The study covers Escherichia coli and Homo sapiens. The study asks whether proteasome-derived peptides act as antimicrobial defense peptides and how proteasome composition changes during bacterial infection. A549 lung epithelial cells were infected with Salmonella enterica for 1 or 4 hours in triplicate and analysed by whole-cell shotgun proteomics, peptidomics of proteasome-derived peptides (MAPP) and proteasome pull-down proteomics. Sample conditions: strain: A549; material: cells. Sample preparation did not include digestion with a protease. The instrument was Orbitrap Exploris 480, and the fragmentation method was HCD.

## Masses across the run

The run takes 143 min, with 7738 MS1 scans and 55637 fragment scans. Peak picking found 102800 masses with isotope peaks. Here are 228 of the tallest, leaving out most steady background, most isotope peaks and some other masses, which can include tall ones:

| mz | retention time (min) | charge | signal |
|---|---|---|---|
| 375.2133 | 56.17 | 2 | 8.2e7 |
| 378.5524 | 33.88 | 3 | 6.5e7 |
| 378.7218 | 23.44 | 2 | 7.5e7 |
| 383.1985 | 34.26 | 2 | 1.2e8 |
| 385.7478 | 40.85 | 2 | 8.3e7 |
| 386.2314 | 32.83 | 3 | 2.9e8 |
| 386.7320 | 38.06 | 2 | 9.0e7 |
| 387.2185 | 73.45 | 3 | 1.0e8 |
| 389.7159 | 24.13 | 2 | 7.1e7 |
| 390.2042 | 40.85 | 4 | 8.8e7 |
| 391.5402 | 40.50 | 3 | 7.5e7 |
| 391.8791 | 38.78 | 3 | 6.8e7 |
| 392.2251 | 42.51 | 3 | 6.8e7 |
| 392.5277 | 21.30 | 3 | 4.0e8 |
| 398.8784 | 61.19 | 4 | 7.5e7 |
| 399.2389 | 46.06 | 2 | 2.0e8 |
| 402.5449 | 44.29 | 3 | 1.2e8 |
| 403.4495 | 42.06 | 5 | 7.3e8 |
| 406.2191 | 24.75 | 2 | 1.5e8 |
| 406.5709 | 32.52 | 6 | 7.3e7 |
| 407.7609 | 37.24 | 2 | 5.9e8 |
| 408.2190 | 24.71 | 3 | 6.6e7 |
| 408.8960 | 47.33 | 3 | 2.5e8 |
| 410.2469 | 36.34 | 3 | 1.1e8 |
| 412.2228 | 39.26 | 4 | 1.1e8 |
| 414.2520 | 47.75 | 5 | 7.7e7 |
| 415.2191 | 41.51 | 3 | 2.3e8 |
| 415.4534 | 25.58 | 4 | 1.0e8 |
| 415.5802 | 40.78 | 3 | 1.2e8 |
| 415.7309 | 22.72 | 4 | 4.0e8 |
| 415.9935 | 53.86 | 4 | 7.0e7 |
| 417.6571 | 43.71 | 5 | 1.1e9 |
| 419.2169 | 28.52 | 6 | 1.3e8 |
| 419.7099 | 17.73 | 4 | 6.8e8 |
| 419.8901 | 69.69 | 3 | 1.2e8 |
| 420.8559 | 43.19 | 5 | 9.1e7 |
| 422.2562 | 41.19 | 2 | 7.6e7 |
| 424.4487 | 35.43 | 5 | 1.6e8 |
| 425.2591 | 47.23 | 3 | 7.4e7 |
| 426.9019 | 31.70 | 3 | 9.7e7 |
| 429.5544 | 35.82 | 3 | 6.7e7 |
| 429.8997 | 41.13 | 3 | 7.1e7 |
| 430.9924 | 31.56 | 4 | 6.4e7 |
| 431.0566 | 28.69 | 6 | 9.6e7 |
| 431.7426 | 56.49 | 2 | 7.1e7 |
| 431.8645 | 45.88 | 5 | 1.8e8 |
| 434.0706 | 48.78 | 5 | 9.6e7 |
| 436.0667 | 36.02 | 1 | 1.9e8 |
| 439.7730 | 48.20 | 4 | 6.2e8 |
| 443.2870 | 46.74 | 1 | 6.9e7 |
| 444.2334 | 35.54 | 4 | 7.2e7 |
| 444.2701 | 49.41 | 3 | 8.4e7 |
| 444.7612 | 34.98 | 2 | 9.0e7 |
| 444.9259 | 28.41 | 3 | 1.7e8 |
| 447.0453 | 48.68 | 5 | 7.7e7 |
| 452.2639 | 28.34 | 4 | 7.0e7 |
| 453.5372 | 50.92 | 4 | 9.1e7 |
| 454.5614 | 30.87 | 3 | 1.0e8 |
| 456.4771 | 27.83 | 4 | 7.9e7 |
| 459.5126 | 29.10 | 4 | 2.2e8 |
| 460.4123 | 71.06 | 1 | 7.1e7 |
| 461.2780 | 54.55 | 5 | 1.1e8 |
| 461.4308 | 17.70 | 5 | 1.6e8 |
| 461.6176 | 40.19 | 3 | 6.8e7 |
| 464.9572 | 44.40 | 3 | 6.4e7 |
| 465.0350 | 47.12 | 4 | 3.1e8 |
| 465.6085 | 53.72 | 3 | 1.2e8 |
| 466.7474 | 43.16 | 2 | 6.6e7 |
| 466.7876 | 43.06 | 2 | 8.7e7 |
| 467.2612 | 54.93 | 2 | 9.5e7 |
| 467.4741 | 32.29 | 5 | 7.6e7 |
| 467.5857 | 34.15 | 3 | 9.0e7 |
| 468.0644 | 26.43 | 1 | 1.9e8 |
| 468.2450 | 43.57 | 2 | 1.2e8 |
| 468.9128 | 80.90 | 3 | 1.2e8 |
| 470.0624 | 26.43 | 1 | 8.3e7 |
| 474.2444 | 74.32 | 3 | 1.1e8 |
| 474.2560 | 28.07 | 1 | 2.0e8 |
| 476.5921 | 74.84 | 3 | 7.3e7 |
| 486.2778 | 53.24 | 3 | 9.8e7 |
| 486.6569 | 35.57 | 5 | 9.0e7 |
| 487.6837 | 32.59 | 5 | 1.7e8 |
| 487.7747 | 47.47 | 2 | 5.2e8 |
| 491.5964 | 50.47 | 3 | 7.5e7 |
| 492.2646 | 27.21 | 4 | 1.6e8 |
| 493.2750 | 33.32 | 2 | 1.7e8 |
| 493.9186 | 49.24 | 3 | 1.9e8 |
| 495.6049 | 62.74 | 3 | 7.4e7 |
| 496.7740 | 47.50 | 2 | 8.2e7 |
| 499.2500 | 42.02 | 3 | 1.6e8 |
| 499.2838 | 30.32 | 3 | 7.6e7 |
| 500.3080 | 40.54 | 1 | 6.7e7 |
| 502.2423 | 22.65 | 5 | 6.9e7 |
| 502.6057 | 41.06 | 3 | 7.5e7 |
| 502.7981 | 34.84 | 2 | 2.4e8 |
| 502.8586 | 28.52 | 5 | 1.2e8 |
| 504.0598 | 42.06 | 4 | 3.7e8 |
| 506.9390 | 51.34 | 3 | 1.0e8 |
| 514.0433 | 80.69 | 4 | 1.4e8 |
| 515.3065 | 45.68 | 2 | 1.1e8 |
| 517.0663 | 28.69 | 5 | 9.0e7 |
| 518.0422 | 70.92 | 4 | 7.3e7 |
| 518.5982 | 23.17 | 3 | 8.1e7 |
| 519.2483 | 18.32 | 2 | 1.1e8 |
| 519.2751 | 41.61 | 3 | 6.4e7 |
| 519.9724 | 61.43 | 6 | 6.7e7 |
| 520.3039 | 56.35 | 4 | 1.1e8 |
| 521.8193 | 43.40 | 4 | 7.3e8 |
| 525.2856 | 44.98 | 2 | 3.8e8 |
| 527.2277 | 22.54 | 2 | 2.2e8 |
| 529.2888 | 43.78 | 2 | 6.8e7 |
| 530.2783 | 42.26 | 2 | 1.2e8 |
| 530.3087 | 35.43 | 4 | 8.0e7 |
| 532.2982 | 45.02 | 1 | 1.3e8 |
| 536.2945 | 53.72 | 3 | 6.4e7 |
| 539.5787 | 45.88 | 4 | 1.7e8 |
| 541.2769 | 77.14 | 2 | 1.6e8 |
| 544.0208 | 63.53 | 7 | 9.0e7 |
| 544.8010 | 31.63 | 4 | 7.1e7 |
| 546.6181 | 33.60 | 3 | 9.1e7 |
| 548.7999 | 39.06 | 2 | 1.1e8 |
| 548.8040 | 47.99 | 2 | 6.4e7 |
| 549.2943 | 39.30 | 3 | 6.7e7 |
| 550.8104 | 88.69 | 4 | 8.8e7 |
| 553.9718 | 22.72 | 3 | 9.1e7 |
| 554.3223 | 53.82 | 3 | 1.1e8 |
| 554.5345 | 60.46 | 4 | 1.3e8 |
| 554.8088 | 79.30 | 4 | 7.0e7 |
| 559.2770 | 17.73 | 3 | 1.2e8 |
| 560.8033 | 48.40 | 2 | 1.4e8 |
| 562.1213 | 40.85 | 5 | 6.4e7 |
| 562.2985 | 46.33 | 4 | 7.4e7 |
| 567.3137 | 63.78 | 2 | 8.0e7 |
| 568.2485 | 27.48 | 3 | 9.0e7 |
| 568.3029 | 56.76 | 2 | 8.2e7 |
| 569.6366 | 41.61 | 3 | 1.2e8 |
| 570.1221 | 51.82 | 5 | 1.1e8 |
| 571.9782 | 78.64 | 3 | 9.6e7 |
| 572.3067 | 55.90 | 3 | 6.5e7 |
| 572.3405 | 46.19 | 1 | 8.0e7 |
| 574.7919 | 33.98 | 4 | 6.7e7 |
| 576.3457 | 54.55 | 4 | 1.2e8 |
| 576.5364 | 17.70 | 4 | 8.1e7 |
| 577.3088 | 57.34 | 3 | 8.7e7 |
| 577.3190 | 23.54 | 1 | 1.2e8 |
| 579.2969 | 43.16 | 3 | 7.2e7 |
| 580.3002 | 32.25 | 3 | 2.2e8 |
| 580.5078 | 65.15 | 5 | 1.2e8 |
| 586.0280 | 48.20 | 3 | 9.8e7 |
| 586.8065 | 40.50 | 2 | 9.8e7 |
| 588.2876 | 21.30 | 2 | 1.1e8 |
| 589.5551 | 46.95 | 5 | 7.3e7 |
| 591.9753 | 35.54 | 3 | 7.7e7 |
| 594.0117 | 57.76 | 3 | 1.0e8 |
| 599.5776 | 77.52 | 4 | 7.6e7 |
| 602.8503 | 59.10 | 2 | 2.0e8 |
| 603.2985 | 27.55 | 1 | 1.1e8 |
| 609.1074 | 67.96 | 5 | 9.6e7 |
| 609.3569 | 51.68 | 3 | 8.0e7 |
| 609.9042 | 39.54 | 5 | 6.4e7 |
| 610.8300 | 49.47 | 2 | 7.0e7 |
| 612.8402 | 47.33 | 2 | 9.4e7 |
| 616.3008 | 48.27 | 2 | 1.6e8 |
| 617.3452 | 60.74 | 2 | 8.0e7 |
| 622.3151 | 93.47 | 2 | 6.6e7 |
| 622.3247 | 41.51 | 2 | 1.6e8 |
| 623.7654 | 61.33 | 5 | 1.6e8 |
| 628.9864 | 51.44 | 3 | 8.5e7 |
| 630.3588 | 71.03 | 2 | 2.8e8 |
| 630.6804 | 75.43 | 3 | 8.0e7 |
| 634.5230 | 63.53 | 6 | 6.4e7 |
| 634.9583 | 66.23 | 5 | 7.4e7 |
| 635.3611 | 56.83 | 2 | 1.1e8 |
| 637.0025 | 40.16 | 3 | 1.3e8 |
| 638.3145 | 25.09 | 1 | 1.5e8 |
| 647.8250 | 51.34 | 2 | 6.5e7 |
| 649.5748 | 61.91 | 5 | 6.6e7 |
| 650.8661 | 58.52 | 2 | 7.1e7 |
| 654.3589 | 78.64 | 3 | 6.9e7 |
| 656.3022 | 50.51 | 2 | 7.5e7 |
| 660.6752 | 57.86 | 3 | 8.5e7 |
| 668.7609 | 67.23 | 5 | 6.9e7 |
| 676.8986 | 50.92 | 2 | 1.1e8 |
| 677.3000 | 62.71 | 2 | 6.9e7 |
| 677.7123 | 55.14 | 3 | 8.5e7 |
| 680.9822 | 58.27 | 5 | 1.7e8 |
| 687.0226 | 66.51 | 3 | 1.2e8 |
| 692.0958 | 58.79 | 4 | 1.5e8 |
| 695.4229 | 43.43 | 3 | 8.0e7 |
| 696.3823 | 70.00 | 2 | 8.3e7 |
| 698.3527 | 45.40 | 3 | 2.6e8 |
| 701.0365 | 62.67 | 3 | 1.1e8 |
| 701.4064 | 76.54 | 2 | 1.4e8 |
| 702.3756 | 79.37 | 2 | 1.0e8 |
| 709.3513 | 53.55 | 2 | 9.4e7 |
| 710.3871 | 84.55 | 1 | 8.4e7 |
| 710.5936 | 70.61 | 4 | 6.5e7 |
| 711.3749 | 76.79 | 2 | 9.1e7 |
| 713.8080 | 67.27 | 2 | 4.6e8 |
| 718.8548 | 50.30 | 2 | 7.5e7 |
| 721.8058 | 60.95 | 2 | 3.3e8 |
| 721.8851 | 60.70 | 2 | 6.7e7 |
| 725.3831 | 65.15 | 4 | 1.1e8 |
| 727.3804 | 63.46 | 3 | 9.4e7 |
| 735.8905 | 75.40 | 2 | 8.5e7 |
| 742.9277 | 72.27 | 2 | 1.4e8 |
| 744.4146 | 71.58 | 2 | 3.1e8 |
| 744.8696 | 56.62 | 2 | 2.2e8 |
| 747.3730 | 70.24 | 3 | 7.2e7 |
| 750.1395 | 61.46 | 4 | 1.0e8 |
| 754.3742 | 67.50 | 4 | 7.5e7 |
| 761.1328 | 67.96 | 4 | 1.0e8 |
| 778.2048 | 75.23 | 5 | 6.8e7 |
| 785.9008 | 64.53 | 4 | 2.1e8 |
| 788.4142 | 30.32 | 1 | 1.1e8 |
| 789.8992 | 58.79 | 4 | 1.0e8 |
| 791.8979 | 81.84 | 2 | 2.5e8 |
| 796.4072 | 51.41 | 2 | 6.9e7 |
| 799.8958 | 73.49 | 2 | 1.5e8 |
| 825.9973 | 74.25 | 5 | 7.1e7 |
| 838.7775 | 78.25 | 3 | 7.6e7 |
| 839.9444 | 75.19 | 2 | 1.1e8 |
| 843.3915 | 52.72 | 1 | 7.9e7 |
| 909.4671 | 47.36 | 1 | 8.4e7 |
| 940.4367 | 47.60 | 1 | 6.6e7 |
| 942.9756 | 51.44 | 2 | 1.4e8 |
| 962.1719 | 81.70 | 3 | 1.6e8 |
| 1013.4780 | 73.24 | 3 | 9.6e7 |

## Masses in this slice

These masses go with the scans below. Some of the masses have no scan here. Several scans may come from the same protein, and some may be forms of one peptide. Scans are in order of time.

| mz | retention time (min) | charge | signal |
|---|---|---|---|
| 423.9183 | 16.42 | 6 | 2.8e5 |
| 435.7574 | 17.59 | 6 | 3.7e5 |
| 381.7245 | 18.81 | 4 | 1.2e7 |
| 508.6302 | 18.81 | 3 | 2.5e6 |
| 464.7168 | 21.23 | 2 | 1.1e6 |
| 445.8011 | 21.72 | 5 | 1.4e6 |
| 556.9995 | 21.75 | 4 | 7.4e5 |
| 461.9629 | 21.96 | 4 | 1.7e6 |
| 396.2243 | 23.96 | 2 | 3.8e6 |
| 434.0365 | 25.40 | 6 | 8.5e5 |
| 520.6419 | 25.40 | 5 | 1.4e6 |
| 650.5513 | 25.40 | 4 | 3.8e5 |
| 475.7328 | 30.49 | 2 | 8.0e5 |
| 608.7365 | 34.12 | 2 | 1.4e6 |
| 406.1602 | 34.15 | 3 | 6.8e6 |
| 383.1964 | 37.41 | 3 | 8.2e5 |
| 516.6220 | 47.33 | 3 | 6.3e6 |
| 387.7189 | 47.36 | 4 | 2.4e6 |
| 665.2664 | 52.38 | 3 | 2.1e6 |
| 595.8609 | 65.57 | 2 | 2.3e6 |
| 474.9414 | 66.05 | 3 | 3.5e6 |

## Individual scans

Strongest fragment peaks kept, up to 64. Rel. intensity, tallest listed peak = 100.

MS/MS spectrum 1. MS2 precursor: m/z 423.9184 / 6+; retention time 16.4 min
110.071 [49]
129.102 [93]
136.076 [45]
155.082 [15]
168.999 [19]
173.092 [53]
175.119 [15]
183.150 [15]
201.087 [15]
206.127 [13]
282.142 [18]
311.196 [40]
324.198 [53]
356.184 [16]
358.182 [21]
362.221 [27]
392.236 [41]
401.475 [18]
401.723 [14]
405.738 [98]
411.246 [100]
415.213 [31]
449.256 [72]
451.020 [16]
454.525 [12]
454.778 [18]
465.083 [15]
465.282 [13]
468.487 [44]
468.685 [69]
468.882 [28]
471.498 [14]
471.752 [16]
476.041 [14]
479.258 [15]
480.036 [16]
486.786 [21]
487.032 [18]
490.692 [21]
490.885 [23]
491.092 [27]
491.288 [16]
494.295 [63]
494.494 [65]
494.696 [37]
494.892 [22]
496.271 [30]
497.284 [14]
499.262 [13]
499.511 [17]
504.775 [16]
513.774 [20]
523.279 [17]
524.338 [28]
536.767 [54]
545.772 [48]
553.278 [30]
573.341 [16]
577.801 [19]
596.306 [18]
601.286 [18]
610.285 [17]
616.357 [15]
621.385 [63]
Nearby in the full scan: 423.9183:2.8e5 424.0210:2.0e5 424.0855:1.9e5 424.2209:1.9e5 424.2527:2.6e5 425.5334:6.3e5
Best hit: AEARAIKNGKGLHSKKEVPIHRV (weak)
Protein: Staphylococcal nuclease domain-containing protein 1 (SND1, Q7KZF4), if the peptide is right
Identified fragments: {"imm(H)": 110.07, "a2+": 173.09, "b2+": 201.09, "y3++": 206.13, "y5++": 311.20, "y3+": 411.25, "b5+": 499.26, "y5+": 621.39}

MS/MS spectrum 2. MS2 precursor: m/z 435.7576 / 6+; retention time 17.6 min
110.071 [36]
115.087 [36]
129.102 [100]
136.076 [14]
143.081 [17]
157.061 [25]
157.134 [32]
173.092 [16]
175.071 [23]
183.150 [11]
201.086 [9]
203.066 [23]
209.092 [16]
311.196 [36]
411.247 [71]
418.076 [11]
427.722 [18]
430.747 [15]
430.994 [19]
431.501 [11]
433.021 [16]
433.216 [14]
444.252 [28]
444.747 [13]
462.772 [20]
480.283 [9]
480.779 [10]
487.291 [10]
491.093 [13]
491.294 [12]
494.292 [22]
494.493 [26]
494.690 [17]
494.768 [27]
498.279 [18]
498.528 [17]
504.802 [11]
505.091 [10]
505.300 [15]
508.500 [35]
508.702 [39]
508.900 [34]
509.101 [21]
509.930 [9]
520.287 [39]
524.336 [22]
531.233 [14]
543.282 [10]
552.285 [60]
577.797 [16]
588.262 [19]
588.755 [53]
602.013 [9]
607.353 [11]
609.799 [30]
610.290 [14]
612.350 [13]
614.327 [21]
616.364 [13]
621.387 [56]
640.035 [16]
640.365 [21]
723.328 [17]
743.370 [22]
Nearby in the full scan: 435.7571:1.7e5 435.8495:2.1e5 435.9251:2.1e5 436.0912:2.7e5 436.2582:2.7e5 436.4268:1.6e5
Best hit: AAEARAIKNGKGLHSKKEVPIHRV (weak)
Protein: Staphylococcal nuclease domain-containing protein 1 (SND1, Q7KZF4), if the peptide is right
Identified fragments: {"imm(H)": 110.07, "a2+": 115.09, "b2+": 143.08, "y5++": 311.20, "y3+": 411.25, "y8-NH3++": 480.78, "y4+": 524.34, "b6-H2O+": 552.29, "y5+": 621.39}

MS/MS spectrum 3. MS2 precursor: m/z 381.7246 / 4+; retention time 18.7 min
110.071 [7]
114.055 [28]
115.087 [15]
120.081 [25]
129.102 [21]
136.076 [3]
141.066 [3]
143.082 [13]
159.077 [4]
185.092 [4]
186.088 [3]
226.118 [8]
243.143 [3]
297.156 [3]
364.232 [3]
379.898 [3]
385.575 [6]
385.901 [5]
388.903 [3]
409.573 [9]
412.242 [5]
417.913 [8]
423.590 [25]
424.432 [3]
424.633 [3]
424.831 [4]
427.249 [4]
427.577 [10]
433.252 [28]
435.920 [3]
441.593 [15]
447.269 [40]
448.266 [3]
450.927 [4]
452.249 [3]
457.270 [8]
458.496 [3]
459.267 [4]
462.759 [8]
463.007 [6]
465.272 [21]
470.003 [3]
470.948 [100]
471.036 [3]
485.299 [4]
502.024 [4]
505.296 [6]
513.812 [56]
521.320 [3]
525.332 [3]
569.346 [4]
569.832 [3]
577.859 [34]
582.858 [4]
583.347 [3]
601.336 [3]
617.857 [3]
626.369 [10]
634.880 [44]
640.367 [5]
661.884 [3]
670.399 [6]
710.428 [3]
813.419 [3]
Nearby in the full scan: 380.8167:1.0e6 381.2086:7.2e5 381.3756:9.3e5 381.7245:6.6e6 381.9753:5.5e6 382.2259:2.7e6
Best hit: [+42.0106]-AAANKGNKPRVRSI (very strong)
Protein: Adipose-secreted signaling protein (ADISSP, Q9GZN8)
Identified fragments: {"b1+": 114.06, "internal-AA-CO": 115.09, "internal-AA": 143.08, "b2+": 185.09, "internal-AN": 186.09, "internal-NK": 243.14, "y6++": 364.23, "y10+++": 385.58, "y11+++": 423.59, "b12+++": 435.92, "y12+++": 447.27, "y13+++": 470.95, "y8++": 485.30, "y9-NH3++": 505.30, "y9++": 513.81, "y10-NH3++": 569.35, "y10++": 577.86, "y11-NH3++": 626.37, "y11++": 634.88, "y12-NH3++": 661.88, "y12++": 670.40, "y6-NH3+": 710.43}

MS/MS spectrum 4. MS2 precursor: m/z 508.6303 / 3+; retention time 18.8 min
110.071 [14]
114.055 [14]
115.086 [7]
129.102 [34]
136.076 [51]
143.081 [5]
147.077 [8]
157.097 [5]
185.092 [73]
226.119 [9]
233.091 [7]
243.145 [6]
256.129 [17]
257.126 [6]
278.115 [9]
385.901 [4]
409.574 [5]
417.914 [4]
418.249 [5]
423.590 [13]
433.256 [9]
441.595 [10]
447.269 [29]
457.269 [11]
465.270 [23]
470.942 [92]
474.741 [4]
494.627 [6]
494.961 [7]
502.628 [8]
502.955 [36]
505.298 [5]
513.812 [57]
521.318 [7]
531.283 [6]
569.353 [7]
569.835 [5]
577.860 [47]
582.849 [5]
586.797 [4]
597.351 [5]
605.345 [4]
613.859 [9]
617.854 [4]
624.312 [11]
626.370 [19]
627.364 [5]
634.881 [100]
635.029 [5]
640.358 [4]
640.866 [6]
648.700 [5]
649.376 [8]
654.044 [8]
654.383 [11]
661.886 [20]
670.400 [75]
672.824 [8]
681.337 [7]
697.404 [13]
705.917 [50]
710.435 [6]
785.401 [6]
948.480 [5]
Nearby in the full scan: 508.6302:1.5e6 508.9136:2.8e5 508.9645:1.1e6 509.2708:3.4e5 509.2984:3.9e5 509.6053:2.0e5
Same neutral mass as scan 3, in a different charge state and at about the same time. Recurring here: scan 3's b1+, b2+, y9++, y10++, y11++, y11+++, y12++ and y12+++.
Best hit: [+42.0106]-AAANKGNKPRVRSI (strong)
Protein: Adipose-secreted signaling protein (ADISSP, Q9GZN8)
Identified fragments: {"b1+": 114.06, "internal-AA-CO": 115.09, "internal-AA": 143.08, "a2+": 157.10, "b2+": 185.09, "internal-NK": 243.15, "b3+": 256.13, "internal-AAN": 257.13, "y11+++": 423.59, "y12+++": 447.27, "p-H2O+++": 502.63, "p-NH3+++": 502.96, "y9-NH3++": 505.30, "y9++": 513.81, "y10++": 577.86, "y11-NH3++": 626.37, "y11++": 634.88, "y12-NH3++": 661.89, "y12++": 670.40, "y13-NH3++": 697.40, "y13++": 705.92, "y6-NH3+": 710.44}

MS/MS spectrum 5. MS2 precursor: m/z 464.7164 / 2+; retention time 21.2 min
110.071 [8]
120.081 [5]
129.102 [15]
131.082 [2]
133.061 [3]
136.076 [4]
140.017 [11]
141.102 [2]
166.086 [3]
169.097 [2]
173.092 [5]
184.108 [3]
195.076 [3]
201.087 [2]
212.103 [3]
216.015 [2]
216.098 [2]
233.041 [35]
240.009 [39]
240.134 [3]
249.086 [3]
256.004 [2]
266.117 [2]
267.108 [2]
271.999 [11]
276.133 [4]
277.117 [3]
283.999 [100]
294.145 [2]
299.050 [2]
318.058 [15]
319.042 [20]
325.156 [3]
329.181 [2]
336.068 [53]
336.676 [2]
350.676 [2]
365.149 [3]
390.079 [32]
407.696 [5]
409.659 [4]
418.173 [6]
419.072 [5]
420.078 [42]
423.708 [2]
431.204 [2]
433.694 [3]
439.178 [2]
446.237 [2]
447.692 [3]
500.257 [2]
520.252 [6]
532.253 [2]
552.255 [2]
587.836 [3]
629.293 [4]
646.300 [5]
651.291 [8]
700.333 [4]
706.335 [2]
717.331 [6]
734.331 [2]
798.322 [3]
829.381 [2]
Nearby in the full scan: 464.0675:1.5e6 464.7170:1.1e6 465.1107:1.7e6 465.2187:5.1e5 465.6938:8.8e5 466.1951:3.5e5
Best hit: NPANTHQF (strong)
Protein: DDB1- and CUL4-associated factor 8 (DCAF8, Q5TAQ9)
Identified fragments: {"imm(H)": 110.07, "imm(F)": 120.08, "y1+": 166.09, "a2+": 184.11, "b2-NH3+": 195.08, "b2+": 212.10, "b3-NH3+": 266.12, "y2-H2O+": 276.13, "y2-NH3+": 277.12, "y2+": 294.15, "y7++": 407.70, "y3+": 431.20, "y4+": 532.25, "y5+": 646.30, "y6+": 717.33}

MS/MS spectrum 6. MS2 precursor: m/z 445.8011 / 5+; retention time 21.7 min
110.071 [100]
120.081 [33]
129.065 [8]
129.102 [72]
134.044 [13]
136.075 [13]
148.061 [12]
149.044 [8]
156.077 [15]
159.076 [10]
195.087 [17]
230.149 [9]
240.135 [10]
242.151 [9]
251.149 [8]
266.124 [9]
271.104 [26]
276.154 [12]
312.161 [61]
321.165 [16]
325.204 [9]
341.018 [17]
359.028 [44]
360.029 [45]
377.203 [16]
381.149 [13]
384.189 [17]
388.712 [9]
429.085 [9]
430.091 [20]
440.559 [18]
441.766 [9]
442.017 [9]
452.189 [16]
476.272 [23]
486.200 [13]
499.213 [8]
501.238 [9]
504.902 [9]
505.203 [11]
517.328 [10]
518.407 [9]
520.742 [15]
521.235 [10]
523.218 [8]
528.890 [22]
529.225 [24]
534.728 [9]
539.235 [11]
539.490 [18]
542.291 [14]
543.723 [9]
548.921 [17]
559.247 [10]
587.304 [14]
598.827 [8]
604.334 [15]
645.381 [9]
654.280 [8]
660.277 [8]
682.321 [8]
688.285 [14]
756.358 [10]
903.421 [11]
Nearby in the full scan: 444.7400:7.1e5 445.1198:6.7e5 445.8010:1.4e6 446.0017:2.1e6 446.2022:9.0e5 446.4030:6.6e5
Best hit: AGHDAEGSHSHVHFDEKLHD (very strong)
Protein: Adipose-secreted signaling protein (ADISSP, Q9GZN8)
Identified fragments: {"imm(H)": 110.07, "imm(F)": 120.08, "b2+": 129.07, "y1+": 134.04, "b3+": 266.12, "y2+": 271.10, "y5-H2O++": 312.16, "y5++": 321.17, "b4+": 381.15, "y3+": 384.19, "b5+": 452.19, "y8++": 520.74, "b15+++": 528.89, "b15+++ M+1": 529.23, "b11++": 543.72, "y14+++": 548.92, "y11++": 682.32, "y6+": 756.36, "y7+": 903.42}

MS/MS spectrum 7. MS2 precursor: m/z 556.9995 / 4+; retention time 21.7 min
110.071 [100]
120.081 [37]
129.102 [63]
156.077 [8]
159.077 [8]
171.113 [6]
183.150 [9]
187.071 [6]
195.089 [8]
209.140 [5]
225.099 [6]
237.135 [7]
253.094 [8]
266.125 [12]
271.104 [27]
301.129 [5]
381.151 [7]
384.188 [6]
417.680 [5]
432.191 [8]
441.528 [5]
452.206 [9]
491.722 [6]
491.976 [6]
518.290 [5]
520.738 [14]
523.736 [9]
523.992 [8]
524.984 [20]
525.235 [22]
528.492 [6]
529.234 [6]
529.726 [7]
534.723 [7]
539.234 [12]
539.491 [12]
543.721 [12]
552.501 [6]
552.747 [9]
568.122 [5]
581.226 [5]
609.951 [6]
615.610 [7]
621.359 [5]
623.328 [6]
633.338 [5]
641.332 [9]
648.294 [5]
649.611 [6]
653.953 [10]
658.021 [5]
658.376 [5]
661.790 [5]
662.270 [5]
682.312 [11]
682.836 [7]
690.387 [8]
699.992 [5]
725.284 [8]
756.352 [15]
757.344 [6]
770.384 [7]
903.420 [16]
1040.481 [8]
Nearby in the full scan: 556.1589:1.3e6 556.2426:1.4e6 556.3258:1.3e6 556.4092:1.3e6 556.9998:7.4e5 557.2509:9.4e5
Same neutral mass as scan 6, in a different charge state and at about the same time. Shared peaks include that scan's b4+, b11++, y2+, y3+, y6+, y7+, y8++ and y11++.
Best hit: AGHDAEGSHSHVHFDEKLHD (very strong)
Protein: Adipose-secreted signaling protein (ADISSP, Q9GZN8)
Identified fragments: {"imm(H)": 110.07, "imm(F)": 120.08, "internal-DA-CO": 159.08, "internal-DA": 187.07, "internal-GH": 195.09, "internal-HV-CO": 209.14, "internal-SH": 225.10, "internal-HV": 237.14, "y2-H2O+": 253.09, "b3+": 266.13, "y2+": 271.10, "b4+": 381.15, "y3+": 384.19, "b13+++": 441.53, "y7++": 452.21, "y8++": 520.74, "y18++++": 524.98, "y18++++ M+1": 525.24, "b11-H2O++": 534.72, "b11++": 543.72, "p-H2O++++": 552.50, "p-NH3++++": 552.75, "b6+": 581.23, "y16+++": 615.61, "y5+": 641.33, "y17+++": 653.95, "b13++": 661.79, "y11++": 682.31, "b8+": 725.28, "y6+": 756.35, "y7+": 903.42, "y8+": 1040.48}

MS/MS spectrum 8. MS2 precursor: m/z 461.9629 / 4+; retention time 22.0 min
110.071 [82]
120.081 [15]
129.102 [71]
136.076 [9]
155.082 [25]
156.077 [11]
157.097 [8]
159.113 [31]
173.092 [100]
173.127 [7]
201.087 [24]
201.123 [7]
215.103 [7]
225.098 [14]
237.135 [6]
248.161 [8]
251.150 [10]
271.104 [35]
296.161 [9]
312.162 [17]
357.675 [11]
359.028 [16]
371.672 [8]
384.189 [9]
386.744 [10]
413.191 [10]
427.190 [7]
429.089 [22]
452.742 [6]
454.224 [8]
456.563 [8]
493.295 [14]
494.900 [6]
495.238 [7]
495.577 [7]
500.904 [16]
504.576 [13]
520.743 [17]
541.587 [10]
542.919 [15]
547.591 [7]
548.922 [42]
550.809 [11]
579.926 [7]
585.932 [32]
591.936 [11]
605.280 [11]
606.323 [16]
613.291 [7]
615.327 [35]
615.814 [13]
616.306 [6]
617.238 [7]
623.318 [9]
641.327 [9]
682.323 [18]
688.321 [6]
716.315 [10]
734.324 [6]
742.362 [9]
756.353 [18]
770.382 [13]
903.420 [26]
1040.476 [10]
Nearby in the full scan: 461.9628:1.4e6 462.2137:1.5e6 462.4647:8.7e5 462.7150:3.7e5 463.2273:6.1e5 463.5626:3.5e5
Against scan 7, this peptide measures about 380.15 Da lighter. Recurring here: scan 7's y2+, y3+, y5+, y6+, y7+, y8+, y8++ and y11++.
Best hit: AEGSHSHVHFDEKLHD (very strong)
Protein: Adipose-secreted signaling protein (ADISSP, Q9GZN8)
Identified fragments: {"imm(H)": 110.07, "imm(F)": 120.08, "a2+": 173.09, "b2+": 201.09, "internal-SH": 225.10, "internal-HV": 237.14, "internal-LH": 251.15, "y2+": 271.10, "y5-H2O++": 312.16, "y3+": 384.19, "y12+++": 500.90, "y8++": 520.74, "y14+++": 548.92, "y15+++": 591.94, "y5-H2O+": 623.32, "y5+": 641.33, "y11++": 682.32, "y6+": 756.35, "y7+": 903.42, "y8+": 1040.48}

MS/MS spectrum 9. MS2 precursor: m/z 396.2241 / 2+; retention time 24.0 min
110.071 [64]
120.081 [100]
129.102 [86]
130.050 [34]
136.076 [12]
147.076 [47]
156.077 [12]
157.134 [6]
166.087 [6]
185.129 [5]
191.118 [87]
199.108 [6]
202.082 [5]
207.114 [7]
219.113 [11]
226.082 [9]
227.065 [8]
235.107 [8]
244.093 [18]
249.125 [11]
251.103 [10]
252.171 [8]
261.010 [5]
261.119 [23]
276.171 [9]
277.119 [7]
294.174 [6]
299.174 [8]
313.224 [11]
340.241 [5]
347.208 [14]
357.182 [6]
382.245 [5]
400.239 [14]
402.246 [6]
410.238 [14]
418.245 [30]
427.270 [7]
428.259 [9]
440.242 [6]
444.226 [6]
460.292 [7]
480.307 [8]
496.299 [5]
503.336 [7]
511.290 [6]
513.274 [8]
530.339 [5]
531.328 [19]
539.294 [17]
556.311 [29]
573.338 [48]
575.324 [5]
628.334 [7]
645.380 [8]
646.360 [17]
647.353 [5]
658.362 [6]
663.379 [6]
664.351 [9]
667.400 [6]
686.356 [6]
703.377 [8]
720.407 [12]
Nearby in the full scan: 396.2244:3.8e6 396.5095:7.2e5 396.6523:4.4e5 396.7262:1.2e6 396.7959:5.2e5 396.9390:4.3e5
Best hit: AFKAINQ (strong)
Identified fragments: {"imm(F)": 120.08, "y1-NH3+": 130.05, "y1+": 147.08, "internal-AI-CO": 157.13, "internal-AI": 185.13, "a2+": 191.12, "b2+": 219.11, "y2-NH3+": 244.09, "y2+": 261.12, "internal-FK": 276.17, "internal-AIN": 299.17, "internal-KAI": 313.22, "b3+": 347.21, "y3-NH3+": 357.18, "b4-H2O+": 400.24, "b4+": 418.25, "internal-FKAI": 460.29, "a5+": 503.34, "b5+": 531.33, "y5-NH3+": 556.31, "y5+": 573.34, "b6+": 645.38, "y6-NH3+": 703.38, "y6+": 720.41}

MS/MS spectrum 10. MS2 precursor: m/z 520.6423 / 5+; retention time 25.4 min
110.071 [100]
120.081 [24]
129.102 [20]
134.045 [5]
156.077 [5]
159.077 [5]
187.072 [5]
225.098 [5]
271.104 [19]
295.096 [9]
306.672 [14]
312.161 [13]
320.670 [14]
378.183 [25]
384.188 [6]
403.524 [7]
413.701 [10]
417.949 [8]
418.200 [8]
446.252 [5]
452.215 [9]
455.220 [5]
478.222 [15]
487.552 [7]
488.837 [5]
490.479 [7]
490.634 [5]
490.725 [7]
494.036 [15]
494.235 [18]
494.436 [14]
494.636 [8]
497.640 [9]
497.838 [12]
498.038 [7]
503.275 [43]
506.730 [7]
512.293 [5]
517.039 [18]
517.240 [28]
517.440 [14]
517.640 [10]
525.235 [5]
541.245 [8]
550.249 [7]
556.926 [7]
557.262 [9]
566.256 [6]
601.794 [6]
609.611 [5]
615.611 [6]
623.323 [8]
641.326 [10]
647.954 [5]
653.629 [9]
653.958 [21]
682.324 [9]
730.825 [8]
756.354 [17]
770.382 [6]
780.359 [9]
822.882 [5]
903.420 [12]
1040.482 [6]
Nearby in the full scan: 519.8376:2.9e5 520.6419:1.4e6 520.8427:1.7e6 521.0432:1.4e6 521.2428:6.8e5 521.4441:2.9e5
Relative to scan 6, the neutral mass is about 374.21 Da heavier. The peaks in common include that scan's y1+, y2+, y3+, y6+, y7+ and y11++. Moved by the same mass, divided by the ion's charge: scan 6's b2+ to 503.28 (b5+ here), b11++ to 730.83 (b14++ here), b15+++ to 653.63 (b18+++ here).
Best hit: RFAAGHDAEGSHSHVHFDEKLHD (very strong)
Protein: Adipose-secreted signaling protein (ADISSP, Q9GZN8)
Identified fragments: {"imm(H)": 110.07, "imm(F)": 120.08, "y1+": 134.05, "internal-DA-CO": 159.08, "internal-DA": 187.07, "internal-SH": 225.10, "y2+": 271.10, "b6++": 320.67, "b7++": 378.18, "y3+": 384.19, "b8++": 413.70, "b4+": 446.25, "y7++": 452.22, "y11+++": 455.22, "b9++": 478.22, "b14+++": 487.55, "b5+": 503.28, "b10++": 506.73, "p-H2O^5": 517.04, "p-NH3^5": 517.24, "p-NH3^5 M+1": 517.44, "p-NH3^5 M+2": 517.64, "b11-H2O++": 541.25, "b11++": 550.25, "y16+++": 615.61, "y5+": 641.33, "b18+++": 653.63, "y17+++": 653.96, "y11++": 682.32, "b14++": 730.83, "y6+": 756.35, "b15++": 780.36, "y14++": 822.88, "y7+": 903.42, "y8+": 1040.48}

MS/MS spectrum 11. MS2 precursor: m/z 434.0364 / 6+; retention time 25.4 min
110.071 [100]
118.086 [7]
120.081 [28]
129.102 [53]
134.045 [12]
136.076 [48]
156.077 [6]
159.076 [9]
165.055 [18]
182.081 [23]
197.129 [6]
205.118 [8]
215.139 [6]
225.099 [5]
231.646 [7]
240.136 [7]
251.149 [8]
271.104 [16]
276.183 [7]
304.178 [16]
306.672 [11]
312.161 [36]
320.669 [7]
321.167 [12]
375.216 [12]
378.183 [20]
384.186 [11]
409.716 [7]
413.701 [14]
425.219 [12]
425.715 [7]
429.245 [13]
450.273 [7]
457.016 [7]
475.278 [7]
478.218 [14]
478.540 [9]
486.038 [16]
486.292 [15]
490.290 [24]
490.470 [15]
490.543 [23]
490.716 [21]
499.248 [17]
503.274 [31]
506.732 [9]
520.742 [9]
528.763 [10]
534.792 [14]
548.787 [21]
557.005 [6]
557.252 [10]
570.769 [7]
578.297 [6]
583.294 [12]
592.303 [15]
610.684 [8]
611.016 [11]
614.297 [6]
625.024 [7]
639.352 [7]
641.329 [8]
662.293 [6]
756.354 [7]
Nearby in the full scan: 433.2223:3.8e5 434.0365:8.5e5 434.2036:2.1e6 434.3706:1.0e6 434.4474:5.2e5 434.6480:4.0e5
Same neutral mass as scan 10, at another charge and at about the same time. The peaks in common include scan 10's b8++, b9++, b10++, y1+, y2+, y3+, y5+ and y6+.
Best hit: RFAAGHDAEGSHSHVHFDEKLHD (very strong)
Protein: Adipose-secreted signaling protein (ADISSP, Q9GZN8)
Identified fragments: {"imm(H)": 110.07, "imm(F)": 120.08, "y1+": 134.05, "y2+": 271.10, "a2+": 276.18, "b2+": 304.18, "b6-NH3++": 312.16, "b6++": 320.67, "y5++": 321.17, "b3+": 375.22, "b7++": 378.18, "y3+": 384.19, "b8++": 413.70, "a5+": 475.28, "b9++": 478.22, "b5+": 503.27, "b10++": 506.73, "y8++": 520.74, "y5+": 641.33, "b13++": 662.29, "y6+": 756.35}

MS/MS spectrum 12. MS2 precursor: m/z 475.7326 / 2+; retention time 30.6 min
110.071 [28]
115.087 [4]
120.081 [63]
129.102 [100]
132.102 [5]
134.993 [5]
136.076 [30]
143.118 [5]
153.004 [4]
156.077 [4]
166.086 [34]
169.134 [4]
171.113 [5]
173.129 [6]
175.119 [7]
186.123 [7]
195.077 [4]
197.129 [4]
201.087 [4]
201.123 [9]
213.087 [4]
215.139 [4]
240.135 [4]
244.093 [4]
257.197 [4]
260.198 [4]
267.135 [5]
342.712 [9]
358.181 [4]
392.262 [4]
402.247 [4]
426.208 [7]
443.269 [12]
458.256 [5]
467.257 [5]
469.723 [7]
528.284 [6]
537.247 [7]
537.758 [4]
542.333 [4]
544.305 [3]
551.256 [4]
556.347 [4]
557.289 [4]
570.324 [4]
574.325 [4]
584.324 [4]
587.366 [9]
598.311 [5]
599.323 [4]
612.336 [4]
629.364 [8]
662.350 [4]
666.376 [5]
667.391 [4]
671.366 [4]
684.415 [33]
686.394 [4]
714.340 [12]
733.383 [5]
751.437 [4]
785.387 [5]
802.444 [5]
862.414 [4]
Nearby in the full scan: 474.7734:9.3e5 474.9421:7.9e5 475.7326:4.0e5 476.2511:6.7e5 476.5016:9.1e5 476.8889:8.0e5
Best hit: KLGDNGEAF (weak) / KGNVEADAF (very weak)
Identified fragments (first sequence): {"imm(F)": 120.08, "y1+": 166.09, "b5+": 528.28, "b7+": 714.34, "b8+": 785.39}

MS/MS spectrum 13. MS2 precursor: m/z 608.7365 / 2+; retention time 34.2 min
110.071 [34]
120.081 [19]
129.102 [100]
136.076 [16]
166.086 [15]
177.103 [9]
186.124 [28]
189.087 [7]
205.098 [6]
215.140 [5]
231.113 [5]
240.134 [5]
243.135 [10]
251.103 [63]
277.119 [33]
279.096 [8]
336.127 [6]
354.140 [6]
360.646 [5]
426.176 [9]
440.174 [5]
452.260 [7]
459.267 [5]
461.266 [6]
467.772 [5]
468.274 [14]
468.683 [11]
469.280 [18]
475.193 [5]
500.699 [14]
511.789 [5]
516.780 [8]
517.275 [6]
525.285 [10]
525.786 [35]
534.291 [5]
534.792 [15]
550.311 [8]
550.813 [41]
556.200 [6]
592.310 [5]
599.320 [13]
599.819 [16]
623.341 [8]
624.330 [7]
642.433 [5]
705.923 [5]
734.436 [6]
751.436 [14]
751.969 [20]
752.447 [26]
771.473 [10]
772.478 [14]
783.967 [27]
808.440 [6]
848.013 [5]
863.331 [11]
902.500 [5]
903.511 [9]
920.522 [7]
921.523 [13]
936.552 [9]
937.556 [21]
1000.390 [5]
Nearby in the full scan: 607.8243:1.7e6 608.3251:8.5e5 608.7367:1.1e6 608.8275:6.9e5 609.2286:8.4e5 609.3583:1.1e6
Best hit: SEHSDWHGFD (strong)
Protein: Adipose-secreted signaling protein (ADISSP, Q9GZN8)
Identified fragments: {"imm(H)": 110.07, "imm(F)": 120.08, "a2+": 189.09, "b3-H2O+": 336.13, "b3+": 354.14, "b7++": 440.17, "b8++": 468.68, "y4+": 475.19, "y8++": 500.70, "b5+": 556.20, "y7+": 863.33, "y8+": 1000.39}
Likely co-fragmented peptide: DYGKKSKLEF, 2+, precursor 607.82. Ions: y1+ 166.09, b2+ 279.10, b5+ 592.31, y5+ 623.34, y6+ 751.44, b8+ 920.52, y8+ 936.55

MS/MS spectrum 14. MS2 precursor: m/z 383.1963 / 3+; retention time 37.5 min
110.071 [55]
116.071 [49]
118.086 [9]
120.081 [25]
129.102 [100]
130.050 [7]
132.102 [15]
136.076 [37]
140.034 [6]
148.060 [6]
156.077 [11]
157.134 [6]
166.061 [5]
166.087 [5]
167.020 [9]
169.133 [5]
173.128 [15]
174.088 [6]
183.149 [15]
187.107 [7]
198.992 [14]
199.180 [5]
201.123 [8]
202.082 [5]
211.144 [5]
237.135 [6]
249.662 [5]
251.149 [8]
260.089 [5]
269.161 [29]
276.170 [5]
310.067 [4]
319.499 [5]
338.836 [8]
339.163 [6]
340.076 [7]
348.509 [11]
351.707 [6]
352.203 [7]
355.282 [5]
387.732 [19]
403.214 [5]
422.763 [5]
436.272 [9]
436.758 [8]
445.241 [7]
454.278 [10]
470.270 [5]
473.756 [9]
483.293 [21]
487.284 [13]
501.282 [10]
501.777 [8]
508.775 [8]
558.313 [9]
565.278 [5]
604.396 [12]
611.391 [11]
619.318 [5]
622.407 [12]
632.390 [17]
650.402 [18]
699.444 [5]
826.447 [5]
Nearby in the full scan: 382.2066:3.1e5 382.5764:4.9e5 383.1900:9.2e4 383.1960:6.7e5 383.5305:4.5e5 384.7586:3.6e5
Best hit: NSGDYKTIHL (very strong)
Protein: Staphylococcal nuclease domain-containing protein 1 (SND1, Q7KZF4)
Identified fragments: {"imm(H)": 110.07, "y1+": 132.10, "imm(Y)": 136.08, "a2+": 174.09, "b2+": 202.08, "y2-H2O+": 251.15, "internal-SGD": 260.09, "y2+": 269.16, "y6++": 387.73, "y7++": 445.24, "y8++": 473.76, "y4+": 483.29, "y5+": 611.39}

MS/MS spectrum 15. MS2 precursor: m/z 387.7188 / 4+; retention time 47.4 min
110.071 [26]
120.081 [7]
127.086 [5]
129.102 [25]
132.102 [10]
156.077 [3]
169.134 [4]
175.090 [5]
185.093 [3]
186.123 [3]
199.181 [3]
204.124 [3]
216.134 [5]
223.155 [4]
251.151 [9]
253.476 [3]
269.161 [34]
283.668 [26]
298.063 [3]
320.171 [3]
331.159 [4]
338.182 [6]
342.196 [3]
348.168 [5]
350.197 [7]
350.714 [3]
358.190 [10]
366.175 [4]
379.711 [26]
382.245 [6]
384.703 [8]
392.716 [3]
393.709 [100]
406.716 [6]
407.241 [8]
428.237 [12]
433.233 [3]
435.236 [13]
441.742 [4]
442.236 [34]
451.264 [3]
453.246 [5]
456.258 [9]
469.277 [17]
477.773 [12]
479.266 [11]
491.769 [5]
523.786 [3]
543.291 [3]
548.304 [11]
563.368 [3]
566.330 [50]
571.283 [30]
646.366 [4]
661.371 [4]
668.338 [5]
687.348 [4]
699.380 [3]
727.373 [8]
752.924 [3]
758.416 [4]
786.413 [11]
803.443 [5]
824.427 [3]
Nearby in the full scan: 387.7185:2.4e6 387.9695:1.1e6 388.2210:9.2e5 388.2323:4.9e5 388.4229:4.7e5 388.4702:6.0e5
Best hit: SKDVREAPVPSLHL (very strong)
Protein: Adipose-secreted signaling protein (ADISSP, Q9GZN8)
Identified fragments: {"imm(H)": 110.07, "y1+": 132.10, "internal-PS": 185.09, "b2+": 216.13, "y2-H2O+": 251.15, "y2+": 269.16, "y5++": 283.67, "internal-SLH-H2O": 320.17, "b3+": 331.16, "internal-SLH": 338.18, "b6++": 358.19, "y3+": 382.25, "b7-H2O++": 384.70, "b7++": 393.71, "b8-H2O++": 433.23, "internal-PSLH": 435.24, "b8++": 442.24, "y4-H2O+": 451.26, "internal-VREA": 456.26, "y4+": 469.28, "b9++": 491.77, "y5+": 566.33, "a7+": 758.42, "b7+": 786.41}

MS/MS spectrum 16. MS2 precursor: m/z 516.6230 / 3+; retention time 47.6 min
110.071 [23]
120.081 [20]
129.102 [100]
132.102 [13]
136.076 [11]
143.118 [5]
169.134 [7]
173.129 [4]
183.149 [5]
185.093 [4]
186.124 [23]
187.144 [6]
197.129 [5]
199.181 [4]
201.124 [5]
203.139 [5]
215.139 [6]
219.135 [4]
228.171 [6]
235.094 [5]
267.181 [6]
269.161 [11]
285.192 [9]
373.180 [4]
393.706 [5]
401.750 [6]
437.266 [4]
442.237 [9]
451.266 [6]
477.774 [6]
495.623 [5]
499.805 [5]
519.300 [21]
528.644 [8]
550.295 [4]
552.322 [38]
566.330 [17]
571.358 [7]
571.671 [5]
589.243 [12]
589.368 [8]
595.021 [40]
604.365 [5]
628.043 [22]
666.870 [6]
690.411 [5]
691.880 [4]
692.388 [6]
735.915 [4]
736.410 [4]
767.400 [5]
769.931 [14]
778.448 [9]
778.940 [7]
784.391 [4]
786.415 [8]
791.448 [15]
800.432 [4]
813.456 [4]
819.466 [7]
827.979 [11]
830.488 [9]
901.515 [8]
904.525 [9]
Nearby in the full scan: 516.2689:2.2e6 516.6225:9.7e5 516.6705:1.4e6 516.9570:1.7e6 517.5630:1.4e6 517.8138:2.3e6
Same neutral mass as scan 15, in a different charge state and at about the same time. The peaks in common include that scan's b7+, b7++, b8++, y1+, y2+ and y5+.
Best hit: SKDVREAPVPSLHL (strong)
Protein: Adipose-secreted signaling protein (ADISSP, Q9GZN8)
Identified fragments: {"imm(H)": 110.07, "y1+": 132.10, "y2+": 269.16, "b7++": 393.71, "b8++": 442.24, "y4-H2O+": 451.27, "y5+": 566.33, "y12++": 666.87, "b7+": 786.42}

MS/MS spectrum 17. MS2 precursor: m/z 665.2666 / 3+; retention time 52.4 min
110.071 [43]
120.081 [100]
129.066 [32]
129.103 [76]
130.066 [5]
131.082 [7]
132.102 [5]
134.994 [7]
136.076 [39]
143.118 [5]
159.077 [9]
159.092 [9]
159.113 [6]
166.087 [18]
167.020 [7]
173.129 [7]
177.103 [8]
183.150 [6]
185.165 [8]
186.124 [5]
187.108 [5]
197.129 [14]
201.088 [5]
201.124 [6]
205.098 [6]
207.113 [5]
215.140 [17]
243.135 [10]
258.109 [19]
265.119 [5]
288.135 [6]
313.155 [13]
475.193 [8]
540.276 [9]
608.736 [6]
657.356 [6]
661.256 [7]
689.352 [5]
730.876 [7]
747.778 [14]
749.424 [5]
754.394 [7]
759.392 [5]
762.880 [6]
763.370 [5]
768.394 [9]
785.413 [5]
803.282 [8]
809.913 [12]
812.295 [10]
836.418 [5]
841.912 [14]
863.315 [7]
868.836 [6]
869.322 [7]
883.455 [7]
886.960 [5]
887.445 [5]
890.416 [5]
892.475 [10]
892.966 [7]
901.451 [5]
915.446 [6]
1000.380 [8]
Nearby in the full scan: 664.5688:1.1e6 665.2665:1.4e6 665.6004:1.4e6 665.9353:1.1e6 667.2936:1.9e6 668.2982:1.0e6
Against scan 13, this peptide measures about 777.32 Da heavier. Recurring here: scan 13's y4+, y7+ and y8+.
Best hit: GAELEYDSEHSDWHGFD (very strong)
Protein: Adipose-secreted signaling protein (ADISSP, Q9GZN8)
Identified fragments: {"imm(H)": 110.07, "imm(F)": 120.08, "b2+": 129.07, "imm(Y)": 136.08, "imm(W)": 159.09, "internal-GF-CO": 177.10, "internal-AE": 201.09, "internal-GF": 205.10, "internal-EL-CO": 215.14, "internal-EL": 243.14, "b3+": 258.11, "y4+": 475.19, "y10++": 608.74, "y12++": 747.78, "y13-H2O++": 803.28, "y13++": 812.30, "y7+": 863.32, "y14++": 868.84, "y8+": 1000.38}

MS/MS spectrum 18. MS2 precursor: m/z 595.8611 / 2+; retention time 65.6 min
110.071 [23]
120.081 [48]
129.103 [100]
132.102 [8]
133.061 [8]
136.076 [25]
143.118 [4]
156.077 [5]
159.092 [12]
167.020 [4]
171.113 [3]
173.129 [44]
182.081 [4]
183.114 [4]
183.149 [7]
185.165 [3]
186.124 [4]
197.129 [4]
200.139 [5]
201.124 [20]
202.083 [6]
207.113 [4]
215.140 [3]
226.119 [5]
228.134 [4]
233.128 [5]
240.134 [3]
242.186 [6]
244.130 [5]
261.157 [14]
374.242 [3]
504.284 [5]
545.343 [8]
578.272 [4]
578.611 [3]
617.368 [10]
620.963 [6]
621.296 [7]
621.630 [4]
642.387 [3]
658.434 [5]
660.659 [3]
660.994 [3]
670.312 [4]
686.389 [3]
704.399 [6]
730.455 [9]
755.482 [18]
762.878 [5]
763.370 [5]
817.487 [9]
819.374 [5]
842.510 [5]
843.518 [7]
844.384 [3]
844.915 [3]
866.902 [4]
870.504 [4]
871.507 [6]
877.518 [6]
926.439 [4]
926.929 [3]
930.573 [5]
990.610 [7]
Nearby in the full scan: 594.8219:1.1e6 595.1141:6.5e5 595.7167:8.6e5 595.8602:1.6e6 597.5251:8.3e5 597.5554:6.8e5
Best hit: no reliable match

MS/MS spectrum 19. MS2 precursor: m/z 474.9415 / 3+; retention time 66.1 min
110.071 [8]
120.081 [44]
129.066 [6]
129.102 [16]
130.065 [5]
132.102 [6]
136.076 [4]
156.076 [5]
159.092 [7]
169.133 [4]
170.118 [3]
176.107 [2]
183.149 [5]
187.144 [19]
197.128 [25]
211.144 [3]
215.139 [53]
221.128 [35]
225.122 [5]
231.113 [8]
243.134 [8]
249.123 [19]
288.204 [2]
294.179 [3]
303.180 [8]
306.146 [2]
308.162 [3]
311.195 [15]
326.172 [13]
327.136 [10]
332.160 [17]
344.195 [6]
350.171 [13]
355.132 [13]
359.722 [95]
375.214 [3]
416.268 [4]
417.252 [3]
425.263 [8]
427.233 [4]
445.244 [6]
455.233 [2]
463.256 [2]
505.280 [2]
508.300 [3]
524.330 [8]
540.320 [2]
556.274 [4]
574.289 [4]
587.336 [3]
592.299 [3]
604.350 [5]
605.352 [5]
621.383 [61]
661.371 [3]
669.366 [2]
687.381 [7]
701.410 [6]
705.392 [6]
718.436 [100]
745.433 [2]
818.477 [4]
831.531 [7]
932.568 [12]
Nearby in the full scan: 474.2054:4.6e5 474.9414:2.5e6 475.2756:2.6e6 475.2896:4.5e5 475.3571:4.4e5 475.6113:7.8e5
Best hit: EITFTLPPVHRL (very strong)
Protein: Adipose-secreted signaling protein (ADISSP, Q9GZN8)
Identified fragments: {"imm(H)": 110.07, "imm(F)": 120.08, "y1+": 132.10, "internal-PV-CO": 169.13, "internal-LP-CO": 183.15, "internal-PV": 197.13, "internal-LP": 211.14, "a2+": 215.14, "internal-TF-CO": 221.13, "b2-H2O+": 225.12, "internal-TF-H2O": 231.11, "b2+": 243.13, "internal-TF": 249.12, "y2+": 288.20, "internal-PPV": 294.18, "y5++": 311.20, "b3-H2O+": 326.17, "internal-TFT-H2O": 332.16, "internal-TFT": 350.17, "y6++": 359.72, "y7++": 416.27, "y3+": 425.26, "internal-ITFT": 463.26, "y4+": 524.33, "y9++": 540.32, "b5-H2O+": 574.29, "b5+": 592.30, "y5-NH3+": 604.35, "y5+": 621.38, "y6-NH3+": 701.41, "y6+": 718.44, "y8+": 932.57}

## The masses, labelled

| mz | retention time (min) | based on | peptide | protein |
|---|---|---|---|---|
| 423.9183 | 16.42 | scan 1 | AEARAIKNGKGLHSKKEVPIHRV (uncertain) | SND1, if the peptide is right |
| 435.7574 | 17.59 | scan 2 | AAEARAIKNGKGLHSKKEVPIHRV (uncertain) | SND1, if the peptide is right |
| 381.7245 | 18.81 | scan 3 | [+42.0106]-AAANKGNKPRVRSI | ADISSP |
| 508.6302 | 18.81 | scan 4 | [+42.0106]-AAANKGNKPRVRSI | ADISSP |
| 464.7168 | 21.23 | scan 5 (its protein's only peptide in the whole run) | NPANTHQF | DCAF8 (rests on one peptide) |
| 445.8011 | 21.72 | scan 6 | AGHDAEGSHSHVHFDEKLHD | ADISSP |
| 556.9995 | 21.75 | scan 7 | AGHDAEGSHSHVHFDEKLHD | ADISSP |
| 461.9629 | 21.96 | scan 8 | AEGSHSHVHFDEKLHD | ADISSP |
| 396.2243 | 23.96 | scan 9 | AFKAINQ | - |
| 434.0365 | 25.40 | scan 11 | RFAAGHDAEGSHSHVHFDEKLHD | ADISSP |
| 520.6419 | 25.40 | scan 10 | RFAAGHDAEGSHSHVHFDEKLHD | ADISSP |
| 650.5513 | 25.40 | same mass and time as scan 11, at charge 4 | RFAAGHDAEGSHSHVHFDEKLHD | ADISSP |
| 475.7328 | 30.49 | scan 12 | KLGDNGEAF (only a guess) | - |
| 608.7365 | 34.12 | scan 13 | SEHSDWHGFD | ADISSP |
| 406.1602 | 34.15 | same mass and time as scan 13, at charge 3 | SEHSDWHGFD | ADISSP |
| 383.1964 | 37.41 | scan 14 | NSGDYKTIHL | SND1 |
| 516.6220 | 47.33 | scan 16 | SKDVREAPVPSLHL | ADISSP |
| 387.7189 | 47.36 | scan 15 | SKDVREAPVPSLHL | ADISSP |
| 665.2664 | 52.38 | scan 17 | GAELEYDSEHSDWHGFD | ADISSP |
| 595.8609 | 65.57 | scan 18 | unassigned | - |
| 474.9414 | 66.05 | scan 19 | EITFTLPPVHRL | ADISSP |

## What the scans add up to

- Scans 3, 4, 6, 7, 8, 10, 11, 13, 15, 16, 17 and 19: 8 peptides of Adipose-secreted signaling protein (ADISSP, Q9GZN8). These scans cover residues 2-38, 65-90 and 158-174 of its 174 residues.